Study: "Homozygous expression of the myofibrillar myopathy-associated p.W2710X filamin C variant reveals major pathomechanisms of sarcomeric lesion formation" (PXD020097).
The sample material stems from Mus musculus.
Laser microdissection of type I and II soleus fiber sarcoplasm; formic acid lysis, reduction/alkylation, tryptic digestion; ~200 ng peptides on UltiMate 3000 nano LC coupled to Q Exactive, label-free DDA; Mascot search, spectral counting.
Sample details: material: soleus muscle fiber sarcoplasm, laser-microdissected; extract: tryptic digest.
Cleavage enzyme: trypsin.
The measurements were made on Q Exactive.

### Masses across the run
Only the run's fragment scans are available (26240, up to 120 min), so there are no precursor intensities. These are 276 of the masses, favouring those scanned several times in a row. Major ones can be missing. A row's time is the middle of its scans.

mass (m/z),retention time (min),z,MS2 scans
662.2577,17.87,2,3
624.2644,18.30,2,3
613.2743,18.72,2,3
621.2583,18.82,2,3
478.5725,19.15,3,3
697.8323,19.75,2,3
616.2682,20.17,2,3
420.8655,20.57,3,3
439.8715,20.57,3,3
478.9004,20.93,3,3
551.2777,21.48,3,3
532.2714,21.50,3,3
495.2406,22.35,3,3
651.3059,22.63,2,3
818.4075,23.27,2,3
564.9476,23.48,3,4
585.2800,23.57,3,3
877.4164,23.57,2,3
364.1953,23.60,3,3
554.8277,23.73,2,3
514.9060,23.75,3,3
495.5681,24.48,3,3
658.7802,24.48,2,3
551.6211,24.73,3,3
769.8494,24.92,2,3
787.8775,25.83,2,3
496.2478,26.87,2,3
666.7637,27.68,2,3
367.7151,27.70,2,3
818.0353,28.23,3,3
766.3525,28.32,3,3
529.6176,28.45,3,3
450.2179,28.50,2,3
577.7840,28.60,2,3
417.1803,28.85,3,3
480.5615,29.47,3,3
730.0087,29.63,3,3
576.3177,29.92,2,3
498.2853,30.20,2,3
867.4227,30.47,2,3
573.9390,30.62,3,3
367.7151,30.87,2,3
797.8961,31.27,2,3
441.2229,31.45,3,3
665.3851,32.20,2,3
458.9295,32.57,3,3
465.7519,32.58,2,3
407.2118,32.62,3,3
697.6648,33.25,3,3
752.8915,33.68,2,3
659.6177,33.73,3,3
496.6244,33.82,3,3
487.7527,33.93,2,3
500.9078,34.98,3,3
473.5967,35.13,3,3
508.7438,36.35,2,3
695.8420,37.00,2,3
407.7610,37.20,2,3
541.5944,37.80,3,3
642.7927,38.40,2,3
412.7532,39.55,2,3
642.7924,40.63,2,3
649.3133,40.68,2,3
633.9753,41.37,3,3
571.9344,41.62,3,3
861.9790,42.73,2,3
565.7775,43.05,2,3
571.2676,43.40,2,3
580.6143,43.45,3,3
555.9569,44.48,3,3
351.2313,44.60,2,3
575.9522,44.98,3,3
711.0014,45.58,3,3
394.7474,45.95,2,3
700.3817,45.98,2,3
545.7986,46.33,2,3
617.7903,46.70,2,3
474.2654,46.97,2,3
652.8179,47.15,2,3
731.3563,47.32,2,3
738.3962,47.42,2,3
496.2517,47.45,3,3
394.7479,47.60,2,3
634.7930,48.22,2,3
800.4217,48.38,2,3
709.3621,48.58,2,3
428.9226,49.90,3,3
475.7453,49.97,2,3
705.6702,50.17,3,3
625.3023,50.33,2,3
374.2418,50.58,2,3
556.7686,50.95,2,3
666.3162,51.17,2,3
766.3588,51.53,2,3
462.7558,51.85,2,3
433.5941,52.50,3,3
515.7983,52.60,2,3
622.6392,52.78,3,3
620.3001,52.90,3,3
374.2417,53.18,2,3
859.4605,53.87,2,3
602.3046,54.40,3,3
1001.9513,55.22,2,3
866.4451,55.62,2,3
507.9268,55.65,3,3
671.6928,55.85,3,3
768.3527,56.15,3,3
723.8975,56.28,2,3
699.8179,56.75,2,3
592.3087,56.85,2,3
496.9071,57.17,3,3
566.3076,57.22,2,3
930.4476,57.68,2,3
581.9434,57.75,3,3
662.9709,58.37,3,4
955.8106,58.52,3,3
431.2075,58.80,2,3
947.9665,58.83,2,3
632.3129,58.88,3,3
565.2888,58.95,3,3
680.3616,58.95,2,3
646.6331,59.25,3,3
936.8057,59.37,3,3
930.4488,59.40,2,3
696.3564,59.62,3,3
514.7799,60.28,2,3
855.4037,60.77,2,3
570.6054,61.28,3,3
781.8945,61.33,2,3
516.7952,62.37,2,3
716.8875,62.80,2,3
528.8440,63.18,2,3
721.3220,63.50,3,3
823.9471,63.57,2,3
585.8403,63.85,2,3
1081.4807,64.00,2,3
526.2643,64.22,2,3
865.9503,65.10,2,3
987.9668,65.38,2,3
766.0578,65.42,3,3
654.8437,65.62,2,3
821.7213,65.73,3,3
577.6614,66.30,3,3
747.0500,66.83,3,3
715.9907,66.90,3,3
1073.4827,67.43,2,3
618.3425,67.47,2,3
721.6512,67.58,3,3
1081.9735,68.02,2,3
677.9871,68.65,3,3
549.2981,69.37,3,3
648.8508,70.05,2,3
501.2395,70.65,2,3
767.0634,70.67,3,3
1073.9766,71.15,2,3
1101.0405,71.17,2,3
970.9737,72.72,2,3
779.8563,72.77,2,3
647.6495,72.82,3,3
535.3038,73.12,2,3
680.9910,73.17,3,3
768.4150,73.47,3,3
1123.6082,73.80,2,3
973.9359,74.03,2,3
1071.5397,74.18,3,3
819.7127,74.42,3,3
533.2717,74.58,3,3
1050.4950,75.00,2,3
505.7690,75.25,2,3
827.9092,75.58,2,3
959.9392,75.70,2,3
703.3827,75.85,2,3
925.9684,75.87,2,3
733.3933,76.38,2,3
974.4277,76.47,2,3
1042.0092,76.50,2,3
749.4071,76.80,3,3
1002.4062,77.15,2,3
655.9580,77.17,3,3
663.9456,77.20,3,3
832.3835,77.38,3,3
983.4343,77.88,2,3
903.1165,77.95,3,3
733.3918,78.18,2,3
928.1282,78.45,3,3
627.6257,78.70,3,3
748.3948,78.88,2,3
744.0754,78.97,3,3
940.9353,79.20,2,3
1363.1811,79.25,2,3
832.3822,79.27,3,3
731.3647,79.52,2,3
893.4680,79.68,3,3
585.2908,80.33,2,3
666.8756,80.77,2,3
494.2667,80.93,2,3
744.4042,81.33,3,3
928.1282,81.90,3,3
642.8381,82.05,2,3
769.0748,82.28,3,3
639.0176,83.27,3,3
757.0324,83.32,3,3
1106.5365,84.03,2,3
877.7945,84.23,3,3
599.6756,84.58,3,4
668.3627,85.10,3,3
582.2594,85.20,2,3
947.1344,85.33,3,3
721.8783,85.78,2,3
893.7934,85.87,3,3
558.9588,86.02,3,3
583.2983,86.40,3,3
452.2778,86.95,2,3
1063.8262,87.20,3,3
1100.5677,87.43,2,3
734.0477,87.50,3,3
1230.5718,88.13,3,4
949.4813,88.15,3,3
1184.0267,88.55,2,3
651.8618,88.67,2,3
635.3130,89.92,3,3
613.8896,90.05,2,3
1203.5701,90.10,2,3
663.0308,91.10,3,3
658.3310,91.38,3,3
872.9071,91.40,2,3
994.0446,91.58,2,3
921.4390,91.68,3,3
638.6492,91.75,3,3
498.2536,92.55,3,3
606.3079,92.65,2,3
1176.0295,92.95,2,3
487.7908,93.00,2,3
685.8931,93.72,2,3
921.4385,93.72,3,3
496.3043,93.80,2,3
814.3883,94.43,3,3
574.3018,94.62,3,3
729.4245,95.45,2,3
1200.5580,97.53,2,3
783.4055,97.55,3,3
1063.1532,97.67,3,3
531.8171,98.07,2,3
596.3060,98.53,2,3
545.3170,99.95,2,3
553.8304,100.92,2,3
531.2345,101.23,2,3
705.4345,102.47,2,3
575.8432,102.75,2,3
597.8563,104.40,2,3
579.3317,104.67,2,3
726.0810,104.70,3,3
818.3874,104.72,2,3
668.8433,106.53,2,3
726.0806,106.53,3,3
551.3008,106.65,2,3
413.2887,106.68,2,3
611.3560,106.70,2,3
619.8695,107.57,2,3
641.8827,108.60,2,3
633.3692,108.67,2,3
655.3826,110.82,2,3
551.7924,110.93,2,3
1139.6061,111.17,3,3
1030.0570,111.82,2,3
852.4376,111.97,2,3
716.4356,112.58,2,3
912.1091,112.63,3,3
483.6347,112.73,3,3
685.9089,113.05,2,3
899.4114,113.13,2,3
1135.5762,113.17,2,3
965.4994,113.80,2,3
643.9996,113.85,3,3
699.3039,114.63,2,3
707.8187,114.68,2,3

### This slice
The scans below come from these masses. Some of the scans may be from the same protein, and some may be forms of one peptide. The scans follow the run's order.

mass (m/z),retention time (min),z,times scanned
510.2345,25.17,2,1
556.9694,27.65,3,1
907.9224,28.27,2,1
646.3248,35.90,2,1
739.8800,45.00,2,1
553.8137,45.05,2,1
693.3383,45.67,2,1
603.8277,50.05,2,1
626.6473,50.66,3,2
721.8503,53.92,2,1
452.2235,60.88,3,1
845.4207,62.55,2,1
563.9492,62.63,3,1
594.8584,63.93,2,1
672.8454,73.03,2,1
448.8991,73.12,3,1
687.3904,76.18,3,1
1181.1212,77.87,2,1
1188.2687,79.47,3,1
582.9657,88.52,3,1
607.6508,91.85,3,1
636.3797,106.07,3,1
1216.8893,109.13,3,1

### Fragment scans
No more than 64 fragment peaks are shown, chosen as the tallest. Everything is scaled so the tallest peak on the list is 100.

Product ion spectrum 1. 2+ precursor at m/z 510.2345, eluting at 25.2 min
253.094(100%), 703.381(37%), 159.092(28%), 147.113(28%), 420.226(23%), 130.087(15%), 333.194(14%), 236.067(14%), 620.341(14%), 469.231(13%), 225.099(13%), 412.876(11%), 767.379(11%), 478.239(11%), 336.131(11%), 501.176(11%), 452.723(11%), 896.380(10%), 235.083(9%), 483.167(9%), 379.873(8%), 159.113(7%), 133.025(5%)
Peak assignments:
| m/z | ion |
|---|---|
| 147.113 | y1 |
| 333.194 | y2 |
| 420.226 | y3 |
| 620.341 | y5 |
| 767.379 | y6 |
| 452.723 | y7^2 |
| 253.094 | b2 |
| 501.176 | b4 |
| 130.087 | y1-17 |
| 703.381 | y6-64 |
| 235.083 | b2-18 |
| 336.131 | b3-64 |
| 483.167 | b4-18 |
| 225.099 | a2 |
| 478.239 | parent-64^2 |
| 159.092 | imm. W |
Interpretation: DHM(ox)TVSWK
Reliability: 0.99
Alternative assignments: n/a

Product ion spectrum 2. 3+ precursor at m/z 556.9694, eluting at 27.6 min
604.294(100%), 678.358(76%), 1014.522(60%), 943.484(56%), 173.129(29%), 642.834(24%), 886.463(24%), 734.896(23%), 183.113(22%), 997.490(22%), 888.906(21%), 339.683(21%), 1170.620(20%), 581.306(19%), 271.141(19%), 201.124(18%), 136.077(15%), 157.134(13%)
Peak assignments:
| m/z | ion |
|---|---|
| 604.294 | y6 |
| 886.463 | y9 |
| 943.484 | y10 |
| 1014.522 | y11 |
| 1170.620 | y12 |
| 642.834 | y13^2 |
| 734.896 | y15^2 |
| 201.124 | b2 |
| 997.490 | y11-17 |
| 183.113 | b2-18 |
| 173.129 | a2 |
| 271.141 | internal NK(fo) |
Interpretation: VTAINK(fo)AGPGKPSDASK
Reliability: 0.40
Alternative assignments: n/a

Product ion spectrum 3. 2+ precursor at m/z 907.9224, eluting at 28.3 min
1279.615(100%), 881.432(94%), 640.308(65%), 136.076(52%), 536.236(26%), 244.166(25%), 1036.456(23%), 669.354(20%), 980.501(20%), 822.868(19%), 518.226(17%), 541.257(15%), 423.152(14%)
Peak assignments:
| m/z | ion |
|---|---|
| 244.166 | y2 |
| 541.257 | y4 |
| 669.354 | y5 |
| 881.432 | y7 |
| 980.501 | y8 |
| 1279.615 | y11 |
| 640.308 | y11^2 |
| 822.868 | y14^2 |
| 536.236 | b5 |
| 518.226 | b5-18 |
| 423.152 | internal GYSD |
| 136.076 | imm. Y |
Interpretation: IGYSDPSDVPDKHC(cam)PK
Reliability: 0.90
Alternative assignments: n/a

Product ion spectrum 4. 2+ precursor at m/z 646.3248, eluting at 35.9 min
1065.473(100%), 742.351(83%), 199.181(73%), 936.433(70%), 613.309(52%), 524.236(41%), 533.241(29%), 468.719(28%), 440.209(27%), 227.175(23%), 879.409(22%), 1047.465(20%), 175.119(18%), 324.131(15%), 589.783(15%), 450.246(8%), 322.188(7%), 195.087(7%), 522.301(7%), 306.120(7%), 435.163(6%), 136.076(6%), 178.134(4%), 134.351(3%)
Peak assignments:
| m/z | ion |
|---|---|
| 175.119 | y1 |
| 322.188 | y2 |
| 450.246 | y3 |
| 613.309 | y4 |
| 742.351 | y5 |
| 879.409 | y6 |
| 440.209 | y6^2 |
| 936.433 | y7 |
| 468.719 | y7^2 |
| 1065.473 | y8 |
| 533.241 | y8^2 |
| 589.783 | y9^2 |
| 227.175 | b2 |
| 1047.465 | y8-18 |
| 524.236 | y8-18^2 |
| 199.181 | a2 |
| 195.087 | internal GH |
| 306.120 | internal EGH-18 |
| 324.131 | internal EGH |
| 136.076 | imm. Y |
Interpretation: LIEGHEYQFR
Reliability: 0.99
Alternative assignments: n/a

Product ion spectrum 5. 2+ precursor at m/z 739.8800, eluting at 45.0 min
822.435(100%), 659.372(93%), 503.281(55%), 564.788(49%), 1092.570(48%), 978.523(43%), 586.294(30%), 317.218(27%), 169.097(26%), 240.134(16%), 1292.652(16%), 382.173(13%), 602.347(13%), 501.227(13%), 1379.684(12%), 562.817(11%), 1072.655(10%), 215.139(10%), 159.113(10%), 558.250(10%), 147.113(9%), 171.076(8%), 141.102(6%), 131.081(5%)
Peak assignments:
| m/z | ion |
|---|---|
| 147.113 | y1 |
| 317.218 | y3 |
| 503.281 | y5 |
| 602.347 | y6 |
| 659.372 | y7 |
| 822.435 | y8 |
| 978.523 | y9 |
| 1092.570 | y10 |
| 1292.652 | y12 |
| 1379.684 | y13 |
| 501.227 | b5 |
| 169.097 | b2-18 |
| 240.134 | b3-18 |
| 159.113 | a2 |
Interpretation: VSAENK(fo)YGVGEGLK
Reliability: 0.90
Alternative assignments: n/a

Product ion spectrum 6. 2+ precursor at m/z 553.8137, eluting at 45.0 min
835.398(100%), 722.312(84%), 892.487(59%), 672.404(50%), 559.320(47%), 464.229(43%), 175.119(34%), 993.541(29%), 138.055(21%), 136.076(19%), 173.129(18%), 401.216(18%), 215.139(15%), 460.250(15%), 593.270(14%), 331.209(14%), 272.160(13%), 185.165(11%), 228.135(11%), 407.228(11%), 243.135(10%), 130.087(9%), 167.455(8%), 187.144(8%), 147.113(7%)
Peak assignments:
| m/z | ion |
|---|---|
| 175.119 | y1 |
| 331.209 | y2 |
| 460.250 | y3 |
| 559.320 | y4 |
| 672.404 | y5 |
| 892.487 | y7 |
| 993.541 | y8 |
| 215.139 | b2 |
| 272.160 | b3 |
| 187.144 | a2 |
| 136.076 | imm. Y |
Interpretation: LTGYIVEK(fo)R
Reliability: 0.30
Alternative assignments: ITGYLVEK(fo)R - 0.30; ITGYIVEK(fo)R - 0.30
Mass alone cannot separate the I and L versions.

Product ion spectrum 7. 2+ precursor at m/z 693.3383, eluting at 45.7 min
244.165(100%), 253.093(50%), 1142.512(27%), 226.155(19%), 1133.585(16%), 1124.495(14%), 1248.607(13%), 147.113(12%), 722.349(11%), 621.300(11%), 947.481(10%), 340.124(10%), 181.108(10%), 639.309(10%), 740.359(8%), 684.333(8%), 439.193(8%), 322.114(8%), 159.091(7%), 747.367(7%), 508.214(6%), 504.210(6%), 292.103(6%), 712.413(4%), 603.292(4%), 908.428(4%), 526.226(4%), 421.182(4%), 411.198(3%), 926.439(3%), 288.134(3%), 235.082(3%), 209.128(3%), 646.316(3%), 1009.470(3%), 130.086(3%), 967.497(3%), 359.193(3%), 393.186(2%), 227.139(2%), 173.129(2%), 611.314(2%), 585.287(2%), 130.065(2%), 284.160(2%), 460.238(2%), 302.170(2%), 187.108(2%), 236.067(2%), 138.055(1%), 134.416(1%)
Peak assignments:
| m/z | ion |
|---|---|
| 147.113 | y1 |
| 244.165 | y2 |
| 359.193 | y3 |
| 460.238 | y4 |
| 646.316 | y5 |
| 747.367 | y6 |
| 947.481 | y8 |
| 1133.585 | y10 |
| 1248.607 | y11 |
| 253.093 | b2 |
| 340.124 | b3 |
| 439.193 | b4 |
| 526.226 | b5 |
| 639.309 | b6 |
| 740.359 | b7 |
| 926.439 | b8 |
| 1142.512 | b10 |
| 130.086 | y1-17 |
| 226.155 | y2-18 |
| 227.139 | y2-17 |
| 235.082 | b2-18 |
| 322.114 | b3-18 |
| 421.182 | b4-18 |
| 508.214 | b5-18 |
| 621.300 | b6-18 |
| 722.349 | b7-18 |
| 908.428 | b8-18 |
| 1009.470 | b9-18 |
| 1124.495 | b10-18 |
| 411.198 | a4 |
| 611.314 | a6 |
| 684.333 | parent-18^2 |
| 187.108 | internal SV |
| 284.160 | internal SLT-18 |
| 288.134 | internal TW |
| 302.170 | internal SLT |
| 504.210 | internal TWTD |
| 159.091 | imm. W |
Interpretation: HDSVSLTWTDPK
Reliability: 0.99
Alternative assignments: n/a

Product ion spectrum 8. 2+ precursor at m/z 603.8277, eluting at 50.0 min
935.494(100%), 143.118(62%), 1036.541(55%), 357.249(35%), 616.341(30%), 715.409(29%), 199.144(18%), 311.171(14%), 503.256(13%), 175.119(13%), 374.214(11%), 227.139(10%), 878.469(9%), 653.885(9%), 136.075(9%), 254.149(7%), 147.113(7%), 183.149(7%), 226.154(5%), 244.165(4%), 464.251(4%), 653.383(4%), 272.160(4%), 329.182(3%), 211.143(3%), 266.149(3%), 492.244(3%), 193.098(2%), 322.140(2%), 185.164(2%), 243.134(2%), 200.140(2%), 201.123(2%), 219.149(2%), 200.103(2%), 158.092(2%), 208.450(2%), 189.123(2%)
Peak assignments:
| m/z | ion |
|---|---|
| 175.119 | y1 |
| 374.214 | y3 |
| 503.256 | y4 |
| 616.341 | y5 |
| 715.409 | y6 |
| 878.469 | y7 |
| 935.494 | y8 |
| 1036.541 | y9 |
| 272.160 | b2 |
| 329.182 | b3 |
| 492.244 | b4 |
| 158.092 | y1-17 |
| 254.149 | b2-18 |
| 311.171 | b3-18 |
| 143.118 | a1 |
| 244.165 | a2 |
| 464.251 | a4 |
| 200.103 | internal AQ |
| 243.134 | internal IE |
| 322.140 | internal TGY |
| 136.075 | imm. Y |
Interpretation: (cam)-ITGYVIEAQR
Reliability: 0.85
Alternative assignments: n/a

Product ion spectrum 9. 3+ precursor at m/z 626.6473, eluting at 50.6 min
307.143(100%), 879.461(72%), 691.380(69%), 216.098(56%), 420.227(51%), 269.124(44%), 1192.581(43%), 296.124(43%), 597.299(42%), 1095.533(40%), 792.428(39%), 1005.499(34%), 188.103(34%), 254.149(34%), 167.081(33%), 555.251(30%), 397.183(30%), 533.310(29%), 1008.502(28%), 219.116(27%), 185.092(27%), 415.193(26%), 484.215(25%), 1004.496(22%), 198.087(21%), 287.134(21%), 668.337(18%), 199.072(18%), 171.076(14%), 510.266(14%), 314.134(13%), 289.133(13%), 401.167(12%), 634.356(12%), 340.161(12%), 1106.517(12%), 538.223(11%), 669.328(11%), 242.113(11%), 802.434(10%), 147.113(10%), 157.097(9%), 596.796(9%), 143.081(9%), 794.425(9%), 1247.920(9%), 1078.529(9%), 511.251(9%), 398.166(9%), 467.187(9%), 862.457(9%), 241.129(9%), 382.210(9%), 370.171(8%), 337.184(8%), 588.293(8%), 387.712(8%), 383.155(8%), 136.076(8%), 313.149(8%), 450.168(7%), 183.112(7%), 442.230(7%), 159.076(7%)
Peak assignments:
| m/z | ion |
|---|---|
| 147.113 | y1 |
| 307.143 | y2 |
| 420.227 | y3 |
| 533.310 | y4 |
| 634.356 | y5 |
| 691.380 | y6 |
| 792.428 | y7 |
| 879.461 | y8 |
| 1008.502 | y9 |
| 1095.533 | y10 |
| 1192.581 | y11 |
| 596.796 | y11^2 |
| 216.098 | b2 |
| 287.134 | b3 |
| 415.193 | b5 |
| 289.133 | y2-18 |
| 337.184 | y6-18^2 |
| 387.712 | y7-18^2 |
| 198.087 | b2-18 |
| 199.072 | b2-17 |
| 269.124 | b3-18 |
| 397.183 | b5-18 |
| 398.166 | b5-17 |
| 510.266 | b6-18 |
| 511.251 | b6-17 |
| 597.299 | b7-18 |
| 668.337 | b8-18 |
| 188.103 | a2 |
| 157.097 | internal PS-28 |
| 159.076 | internal SA |
| 167.081 | internal PS-18 |
| 185.092 | internal PS |
| 296.124 | internal PSE-18 |
| 314.134 | internal PSE |
| 401.167 | internal PSES |
Interpretation: NTAGAISAPSESTGTIIC(cam)K
Reliability: 0.99
Alternative assignments: n/a

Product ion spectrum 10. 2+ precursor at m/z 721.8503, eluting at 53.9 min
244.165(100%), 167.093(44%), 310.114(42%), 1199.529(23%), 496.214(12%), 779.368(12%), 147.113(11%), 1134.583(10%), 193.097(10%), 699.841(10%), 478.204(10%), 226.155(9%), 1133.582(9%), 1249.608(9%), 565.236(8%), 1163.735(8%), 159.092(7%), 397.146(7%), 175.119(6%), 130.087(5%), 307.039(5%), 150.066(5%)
Peak assignments:
| m/z | ion |
|---|---|
| 147.113 | y1 |
| 244.165 | y2 |
| 1133.582 | y10 |
| 310.114 | b2 |
| 397.146 | b3 |
| 496.214 | b4 |
| 1199.529 | b10 |
| 130.087 | y1-17 |
| 226.155 | y2-18 |
| 478.204 | b4-18 |
| 565.236 | b5-18 |
| 779.368 | b7-18 |
| 167.093 | a1 |
| 159.092 | imm. W |
| 1134.583 | y10 isotope |
Interpretation: (cam)-HDSVSLTWTDPK
Reliability: 0.30
Alternative assignments: H(cam)DSVSLTWTDPK - 0.05
The site of the modification is ambiguous.

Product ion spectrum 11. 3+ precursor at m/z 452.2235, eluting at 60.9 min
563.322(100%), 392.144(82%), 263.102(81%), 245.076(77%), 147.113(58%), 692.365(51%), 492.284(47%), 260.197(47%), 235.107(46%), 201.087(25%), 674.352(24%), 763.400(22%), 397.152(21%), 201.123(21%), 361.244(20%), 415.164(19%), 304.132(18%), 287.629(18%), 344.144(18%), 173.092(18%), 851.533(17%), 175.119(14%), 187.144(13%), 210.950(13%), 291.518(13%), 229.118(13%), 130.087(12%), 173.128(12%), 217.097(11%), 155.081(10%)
Peak assignments:
| m/z | ion |
|---|---|
| 147.113 | y1 |
| 260.197 | y2 |
| 361.244 | y3 |
| 492.284 | y4 |
| 563.322 | y5 |
| 692.365 | y6 |
| 763.400 | y7 |
| 263.102 | b2 |
| 392.144 | b3 |
| 130.087 | y1-17 |
| 674.352 | y6-18 |
| 235.107 | a2 |
| 155.081 | internal TA-18 |
| 173.092 | internal TA |
| 173.128 | internal VT-28 |
| 201.087 | internal AE |
| 201.123 | internal VT |
| 229.118 | internal EV |
| 245.076 | internal DE |
| 304.132 | internal AMT |
| 344.144 | internal DEV |
Interpretation: FDEVTAEAMTLK
Reliability: 0.99
Alternative assignments: n/a

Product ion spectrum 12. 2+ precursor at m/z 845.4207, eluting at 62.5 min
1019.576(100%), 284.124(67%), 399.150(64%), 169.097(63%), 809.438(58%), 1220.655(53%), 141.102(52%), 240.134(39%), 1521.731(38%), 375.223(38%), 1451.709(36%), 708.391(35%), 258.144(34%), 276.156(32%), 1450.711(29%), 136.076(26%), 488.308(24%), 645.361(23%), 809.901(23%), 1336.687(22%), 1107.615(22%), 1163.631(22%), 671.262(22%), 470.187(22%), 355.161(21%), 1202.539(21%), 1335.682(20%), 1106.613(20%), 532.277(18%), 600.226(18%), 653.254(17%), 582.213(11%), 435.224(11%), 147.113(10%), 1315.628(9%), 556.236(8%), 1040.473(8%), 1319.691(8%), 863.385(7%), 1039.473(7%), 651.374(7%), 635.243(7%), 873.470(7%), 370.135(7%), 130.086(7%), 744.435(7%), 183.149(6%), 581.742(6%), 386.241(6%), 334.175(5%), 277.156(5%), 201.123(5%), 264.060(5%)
Peak assignments:
| m/z | ion |
|---|---|
| 147.113 | y1 |
| 276.156 | y2 |
| 375.223 | y3 |
| 488.308 | y4 |
| 651.374 | y5 |
| 708.391 | y6 |
| 809.438 | y7 |
| 1019.576 | y9 |
| 1106.613 | y10 |
| 1163.631 | y11 |
| 1220.655 | y12 |
| 1335.682 | y13 |
| 1450.711 | y14 |
| 1521.731 | y15 |
| 809.901 | y16^2 |
| 169.097 | b2 |
| 240.134 | b3 |
| 355.161 | b4 |
| 470.187 | b5 |
| 671.262 | b8 |
| 1039.473 | b12 |
| 1202.539 | b13 |
| 1315.628 | b14 |
| 130.086 | y1-17 |
| 258.144 | y2-18 |
| 653.254 | b8-18 |
| 863.385 | b10-18 |
| 141.102 | a2 |
| 277.156 | internal YL |
| 284.124 | internal PAD |
| 334.175 | internal GYL |
| 399.150 | internal PADD |
| 435.224 | internal ITGY |
| 532.277 | internal PITGY |
| 645.361 | internal PITGYL |
| 136.076 | imm. Y |
| 1040.473 | b12 isotope |
| 1107.615 | y10 isotope |
| 1336.687 | y13 isotope |
| 1451.709 | y14 isotope |
Interpretation: APADDGGSPITGYLVEK
Reliability: 0.99
Alternative assignments: n/a

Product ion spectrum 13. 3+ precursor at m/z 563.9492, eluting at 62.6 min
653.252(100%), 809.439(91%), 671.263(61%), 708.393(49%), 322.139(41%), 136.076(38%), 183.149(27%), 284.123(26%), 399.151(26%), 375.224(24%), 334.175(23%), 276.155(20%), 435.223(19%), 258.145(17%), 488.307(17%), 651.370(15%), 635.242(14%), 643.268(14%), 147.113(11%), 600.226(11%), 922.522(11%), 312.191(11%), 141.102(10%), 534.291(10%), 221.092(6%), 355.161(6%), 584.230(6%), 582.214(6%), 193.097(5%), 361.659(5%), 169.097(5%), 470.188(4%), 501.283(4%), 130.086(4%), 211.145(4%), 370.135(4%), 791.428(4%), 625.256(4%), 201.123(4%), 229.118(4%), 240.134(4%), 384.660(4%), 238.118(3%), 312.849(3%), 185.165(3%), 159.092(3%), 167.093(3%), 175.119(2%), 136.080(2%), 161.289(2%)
The same neutral mass as scan 12, in a different charge state and at about the same time. Shared peaks include scan 12's b8, y1, y2, y3, y4, y5, y6 and y7.
Peak assignments:
| m/z | ion |
|---|---|
| 147.113 | y1 |
| 276.155 | y2 |
| 375.224 | y3 |
| 488.307 | y4 |
| 651.370 | y5 |
| 708.393 | y6 |
| 809.439 | y7 |
| 922.522 | y8 |
| 169.097 | b2 |
| 240.134 | b3 |
| 355.161 | b4 |
| 470.188 | b5 |
| 584.230 | b7 |
| 671.263 | b8 |
| 130.086 | y1-17 |
| 258.145 | y2-18 |
| 791.428 | y7-18 |
| 501.283 | y9-18^2 |
| 653.252 | b8-18 |
| 141.102 | a2 |
| 643.268 | a8 |
| 183.149 | internal PI-28 |
| 193.097 | internal GY-28 |
| 201.123 | internal VE-28 |
| 211.145 | internal PI |
| 221.092 | internal GY |
| 229.118 | internal VE |
| 284.123 | internal PAD |
| 312.191 | internal PIT |
| 322.139 | internal TGY |
| 334.175 | internal GYL |
| 399.151 | internal PADD |
| 435.223 | internal ITGY |
| 136.076 | imm. Y |
Interpretation: APADDGGSPITGYLVEK
Reliability: 0.99
Alternative assignments: n/a

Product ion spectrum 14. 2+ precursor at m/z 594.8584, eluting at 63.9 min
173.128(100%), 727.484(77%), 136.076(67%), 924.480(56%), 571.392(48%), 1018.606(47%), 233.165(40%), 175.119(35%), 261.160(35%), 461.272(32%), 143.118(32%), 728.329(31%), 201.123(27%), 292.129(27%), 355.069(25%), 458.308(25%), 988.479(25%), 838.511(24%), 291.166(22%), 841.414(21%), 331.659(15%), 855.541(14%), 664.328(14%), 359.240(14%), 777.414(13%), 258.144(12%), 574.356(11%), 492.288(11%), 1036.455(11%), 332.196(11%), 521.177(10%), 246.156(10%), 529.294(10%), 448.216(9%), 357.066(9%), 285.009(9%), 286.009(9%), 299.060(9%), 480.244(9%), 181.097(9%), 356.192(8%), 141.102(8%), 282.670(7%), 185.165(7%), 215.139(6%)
Peak assignments:
| m/z | ion |
|---|---|
| 175.119 | y1 |
| 246.156 | y2 |
| 359.240 | y3 |
| 458.308 | y4 |
| 571.392 | y5 |
| 727.484 | y6 |
| 855.541 | y7 |
| 1018.606 | y8 |
| 838.511 | y7-17 |
| 143.118 | a2 |
| 448.216 | internal YQK(fo) |
| 136.076 | imm. Y |
Interpretation: GIYQK(fo)LVIAR
Reliability: 0.90
Alternative assignments: n/a

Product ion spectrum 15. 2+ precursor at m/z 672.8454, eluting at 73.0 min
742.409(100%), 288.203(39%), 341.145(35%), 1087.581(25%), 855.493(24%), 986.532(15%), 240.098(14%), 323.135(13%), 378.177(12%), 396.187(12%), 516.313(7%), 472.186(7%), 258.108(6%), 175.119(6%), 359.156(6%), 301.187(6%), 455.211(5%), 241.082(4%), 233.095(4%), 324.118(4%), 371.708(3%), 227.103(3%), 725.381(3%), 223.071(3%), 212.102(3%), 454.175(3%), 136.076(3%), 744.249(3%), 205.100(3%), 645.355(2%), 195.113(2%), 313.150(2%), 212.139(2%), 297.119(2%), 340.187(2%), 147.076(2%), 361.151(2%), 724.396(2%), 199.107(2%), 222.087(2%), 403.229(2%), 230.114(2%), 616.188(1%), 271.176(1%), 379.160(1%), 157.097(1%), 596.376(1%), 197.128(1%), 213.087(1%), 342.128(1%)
Peak assignments:
| m/z | ion |
|---|---|
| 175.119 | y1 |
| 288.203 | y2 |
| 403.229 | y3 |
| 516.313 | y4 |
| 645.355 | y5 |
| 742.409 | y6 |
| 371.708 | y6^2 |
| 855.493 | y7 |
| 986.532 | y8 |
| 1087.581 | y9 |
| 258.108 | b2 |
| 359.156 | b3 |
| 271.176 | y2-17 |
| 724.396 | y6-18 |
| 725.381 | y6-17 |
| 240.098 | b2-18 |
| 241.082 | b2-17 |
| 341.145 | b3-18 |
| 342.128 | b3-17 |
| 472.186 | b4-18 |
| 230.114 | a2 |
| 199.107 | internal PE-28 |
| 205.100 | internal TM-28 |
| 227.103 | internal PE |
| 233.095 | internal TM |
| 340.187 | internal LPE |
| 361.151 | internal QTM |
| 455.211 | internal PELD |
Interpretation: EQTMLPELDLR
Reliability: 0.99
Alternative assignments: n/a

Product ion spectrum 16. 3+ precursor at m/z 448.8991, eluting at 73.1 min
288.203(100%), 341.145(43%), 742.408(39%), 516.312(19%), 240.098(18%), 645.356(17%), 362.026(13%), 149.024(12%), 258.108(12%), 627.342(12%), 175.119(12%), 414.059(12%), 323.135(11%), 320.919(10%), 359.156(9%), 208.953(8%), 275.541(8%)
The same neutral mass as scan 15, at another charge and at about the same time. Shared peaks include that scan's b2, b3, y1, y2, y4, y5 and y6.
Peak assignments:
| m/z | ion |
|---|---|
| 175.119 | y1 |
| 288.203 | y2 |
| 516.312 | y4 |
| 645.356 | y5 |
| 742.408 | y6 |
| 258.108 | b2 |
| 359.156 | b3 |
| 627.342 | y5-18 |
| 240.098 | b2-18 |
| 341.145 | b3-18 |
Interpretation: EQTMLPELDLR
Reliability: 0.99
Alternative assignments: n/a

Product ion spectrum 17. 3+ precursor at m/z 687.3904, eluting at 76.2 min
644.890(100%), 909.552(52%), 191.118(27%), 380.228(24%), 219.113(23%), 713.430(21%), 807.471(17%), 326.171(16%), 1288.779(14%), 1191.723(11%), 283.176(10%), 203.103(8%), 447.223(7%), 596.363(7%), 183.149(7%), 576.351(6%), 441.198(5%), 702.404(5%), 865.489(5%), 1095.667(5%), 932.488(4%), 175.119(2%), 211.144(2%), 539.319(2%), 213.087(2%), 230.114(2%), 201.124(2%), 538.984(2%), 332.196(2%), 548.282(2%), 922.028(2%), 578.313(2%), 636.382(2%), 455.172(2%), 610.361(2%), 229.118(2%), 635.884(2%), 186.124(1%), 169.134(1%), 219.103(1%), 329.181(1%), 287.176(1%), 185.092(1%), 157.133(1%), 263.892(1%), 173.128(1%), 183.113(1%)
Peak assignments:
| m/z | ion |
|---|---|
| 175.119 | y1 |
| 713.430 | y6 |
| 909.552 | y8 |
| 1191.723 | y11 |
| 596.363 | y11^2 |
| 1288.779 | y12 |
| 644.890 | y12^2 |
| 702.404 | y13^2 |
| 807.471 | y15^2 |
| 219.113 | b2 |
| 332.196 | b3 |
| 447.223 | b4 |
| 186.124 | y3-18^2 |
| 539.319 | y10-17^2 |
| 635.884 | y12-18^2 |
| 636.382 | y12-17^2 |
| 191.118 | a2 |
| 183.149 | internal PI-28 |
| 185.092 | internal DP-28 |
| 201.124 | internal LD-28 |
| 211.144 | internal PI |
| 213.087 | internal DP |
| 229.118 | internal LD |
| 283.176 | internal PGK |
| 326.171 | internal LDP |
| 329.181 | internal NIT |
| 380.228 | internal PPGK |
| 441.198 | internal DPID |
| 576.351 | internal PPGKPV |
Interpretation: FALDPIDPPGKPVPLNITR
Reliability: 0.99
Alternative assignments: n/a

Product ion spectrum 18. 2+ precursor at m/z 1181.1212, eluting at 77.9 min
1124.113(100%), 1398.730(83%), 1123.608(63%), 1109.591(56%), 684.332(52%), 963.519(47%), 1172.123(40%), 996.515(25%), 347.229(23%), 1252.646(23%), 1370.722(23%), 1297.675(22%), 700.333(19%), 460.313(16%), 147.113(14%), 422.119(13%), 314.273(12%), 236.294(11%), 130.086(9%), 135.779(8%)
Peak assignments:
| m/z | ion |
|---|---|
| 147.113 | y1 |
| 347.229 | y3 |
| 460.313 | y4 |
| 963.519 | y9 |
| 1252.646 | y12 |
| 1123.608 | y21^2 |
| 684.332 | b6 |
| 996.515 | b9 |
| 1109.591 | b10 |
| 1297.675 | b12 |
| 1398.730 | b13 |
| 130.086 | y1-17 |
| 1370.722 | a13 |
| 1172.123 | parent-18^2 |
| 1124.113 | y21^2 isotope |
Interpretation: DIRPSDIAQITSTPTSSMLTVK
Reliability: 0.90
Alternative assignments: n/a

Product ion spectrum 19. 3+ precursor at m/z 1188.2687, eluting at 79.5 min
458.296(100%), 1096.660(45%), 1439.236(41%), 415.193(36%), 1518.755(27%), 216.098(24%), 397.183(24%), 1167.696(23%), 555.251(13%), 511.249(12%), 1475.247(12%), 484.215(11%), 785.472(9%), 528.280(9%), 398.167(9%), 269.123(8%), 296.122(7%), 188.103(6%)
Compared with scan 9, the neutral mass is about 1684.86 Da heavier. The peaks in common include scan 9's b2 and b5. Shifted by that mass, divided by the ion's charge: scan 9's y11^2 to 1439.236 (y26^2 here).
Peak assignments:
| m/z | ion |
|---|---|
| 458.296 | y4 |
| 785.472 | y7 |
| 1096.660 | y10 |
| 1167.696 | y11 |
| 1439.236 | y26^2 |
| 216.098 | b2 |
| 415.193 | b5 |
| 528.280 | b6 |
| 269.123 | b3-18 |
| 397.183 | b5-18 |
| 398.167 | b5-17 |
| 511.249 | b6-17 |
| 188.103 | a2 |
Interpretation: NTAGAISAPSESTGTIIC(cam)KDEYEAPTIVLDPTIK
Reliability: 0.60
Alternative assignments: n/a

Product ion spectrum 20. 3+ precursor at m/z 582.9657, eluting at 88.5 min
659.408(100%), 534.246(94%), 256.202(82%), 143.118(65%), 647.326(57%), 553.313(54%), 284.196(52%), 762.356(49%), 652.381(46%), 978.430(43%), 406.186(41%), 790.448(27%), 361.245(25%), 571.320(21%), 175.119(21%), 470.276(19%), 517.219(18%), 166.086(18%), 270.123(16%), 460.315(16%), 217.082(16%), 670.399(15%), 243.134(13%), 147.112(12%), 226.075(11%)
Peak assignments:
| m/z | ion |
|---|---|
| 175.119 | y1 |
| 406.186 | y3 |
| 534.246 | y4 |
| 647.326 | y5 |
| 762.356 | y6 |
| 978.430 | y8 |
| 284.196 | b2 |
| 470.276 | b3 |
| 571.320 | b4 |
| 670.399 | b5 |
| 517.219 | y4-17 |
| 553.313 | b4-18 |
| 652.381 | b5-18 |
| 143.118 | a1 |
| 256.202 | a2 |
| 217.082 | internal SE |
Interpretation: (cam)-LLWTVVSEDIQAC(cam)R
Reliability: 0.75
Alternative assignments: n/a

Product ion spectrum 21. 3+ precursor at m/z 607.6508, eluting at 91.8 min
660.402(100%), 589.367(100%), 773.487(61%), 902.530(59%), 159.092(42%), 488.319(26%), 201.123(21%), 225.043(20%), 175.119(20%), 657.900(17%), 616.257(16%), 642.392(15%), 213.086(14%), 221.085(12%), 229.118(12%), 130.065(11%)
Peak assignments:
| m/z | ion |
|---|---|
| 175.119 | y1 |
| 488.319 | y4 |
| 589.367 | y5 |
| 660.402 | y6 |
| 773.487 | y7 |
| 902.530 | y8 |
| 642.392 | y6-18 |
| 213.086 | b2-17 |
| 616.257 | b6-18 |
| 201.123 | internal TV |
| 229.118 | internal VE |
| 159.092 | imm. W |
Interpretation: QTDSTTWVELATTVIR
Reliability: 0.90
Alternative assignments: n/a

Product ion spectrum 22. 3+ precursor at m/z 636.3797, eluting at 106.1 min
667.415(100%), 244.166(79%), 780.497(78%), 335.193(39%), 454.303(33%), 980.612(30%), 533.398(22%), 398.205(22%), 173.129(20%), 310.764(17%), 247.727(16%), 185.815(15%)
Peak assignments:
| m/z | ion |
|---|---|
| 244.166 | y2 |
| 454.303 | y4 |
| 667.415 | y6 |
| 780.497 | y7 |
| 980.612 | y9 |
Interpretation: AGDSIVLSAISILGK(fo)PLPK
Reliability: 0.40
Alternative assignments: n/a

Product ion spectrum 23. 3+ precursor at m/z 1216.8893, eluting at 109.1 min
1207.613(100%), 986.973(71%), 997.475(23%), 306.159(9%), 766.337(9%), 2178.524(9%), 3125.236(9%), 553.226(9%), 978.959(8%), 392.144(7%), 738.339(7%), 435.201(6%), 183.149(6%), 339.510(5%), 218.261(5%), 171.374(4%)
Peak assignments:
| m/z | ion |
|---|---|
| 306.159 | y2 |
| 435.201 | y3 |
| 997.475 | y8 |
| 1207.613 | y10 |
| 986.973 | y18^2 |
| 392.144 | b3 |
| 553.226 | internal PPEND |
Interpretation: FDEVSSDFVTFSWEPPENDGGVPISNYVVEMR
Reliability: 0.60
Alternative assignments: n/a

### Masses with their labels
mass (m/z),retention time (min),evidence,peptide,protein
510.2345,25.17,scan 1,DHM(ox)TVSWK,Ttn
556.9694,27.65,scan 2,VTAINK(fo)AGPGKPSDASK (only a guess),"Ttn, if the peptide is right"
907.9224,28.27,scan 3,IGYSDPSDVPDKHC(cam)PK,Ttn
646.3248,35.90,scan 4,LIEGHEYQFR,Ttn
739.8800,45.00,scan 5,VSAENK(fo)YGVGEGLK,Ttn
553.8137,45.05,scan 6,LTGYIVEK(fo)R (I or L uncertain),Ttn
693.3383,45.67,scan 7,HDSVSLTWTDPK,Ttn
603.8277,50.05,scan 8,(cam)-ITGYVIEAQR,Ttn
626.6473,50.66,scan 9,NTAGAISAPSESTGTIIC(cam)K,Ttn
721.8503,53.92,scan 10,(cam)-HDSVSLTWTDPK (only a guess),"Ttn, if the peptide is right"
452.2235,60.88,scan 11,FDEVTAEAMTLK,Ttn
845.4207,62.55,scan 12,APADDGGSPITGYLVEK,Ttn
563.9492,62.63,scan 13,APADDGGSPITGYLVEK,Ttn
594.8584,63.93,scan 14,GIYQK(fo)LVIAR,Ttn
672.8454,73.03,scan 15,EQTMLPELDLR,Ttn
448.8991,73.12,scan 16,EQTMLPELDLR,Ttn
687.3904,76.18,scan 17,FALDPIDPPGKPVPLNITR,Ttn
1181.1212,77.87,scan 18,DIRPSDIAQITSTPTSSMLTVK,Ttn
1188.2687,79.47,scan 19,NTAGAISAPSESTGTIIC(cam)KDEYEAPTIVLDPTIK (uncertain),"Ttn, if the peptide is right"
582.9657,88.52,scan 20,(cam)-LLWTVVSEDIQAC(cam)R (uncertain),"Ttn, if the peptide is right"
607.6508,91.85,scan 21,QTDSTTWVELATTVIR,Ttn
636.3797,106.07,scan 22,AGDSIVLSAISILGK(fo)PLPK (only a guess),"Ttn, if the peptide is right"
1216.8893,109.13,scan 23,FDEVSSDFVTFSWEPPENDGGVPISNYVVEMR (uncertain),"Ttn, if the peptide is right"

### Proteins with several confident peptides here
- Scans 1, 3, 4, 5, 6, 7, 8, 9, 11, 12, 13, 14, 15, 16, 17, 18 and 21: 15 peptides of Titin (Ttn, A2ASS6). These scans cover residues 21241-21250, 21291-21316, 21459-21474, 21874-21885, 21939-21952, 21978-21989, 22141-22159, 22208-22229, 22785-22794, 22847-22867, 22989-23004 and 23141-23159 of its 35213 residues. Scans 2, 10, 19, 20, 22 and 23 may belong here too.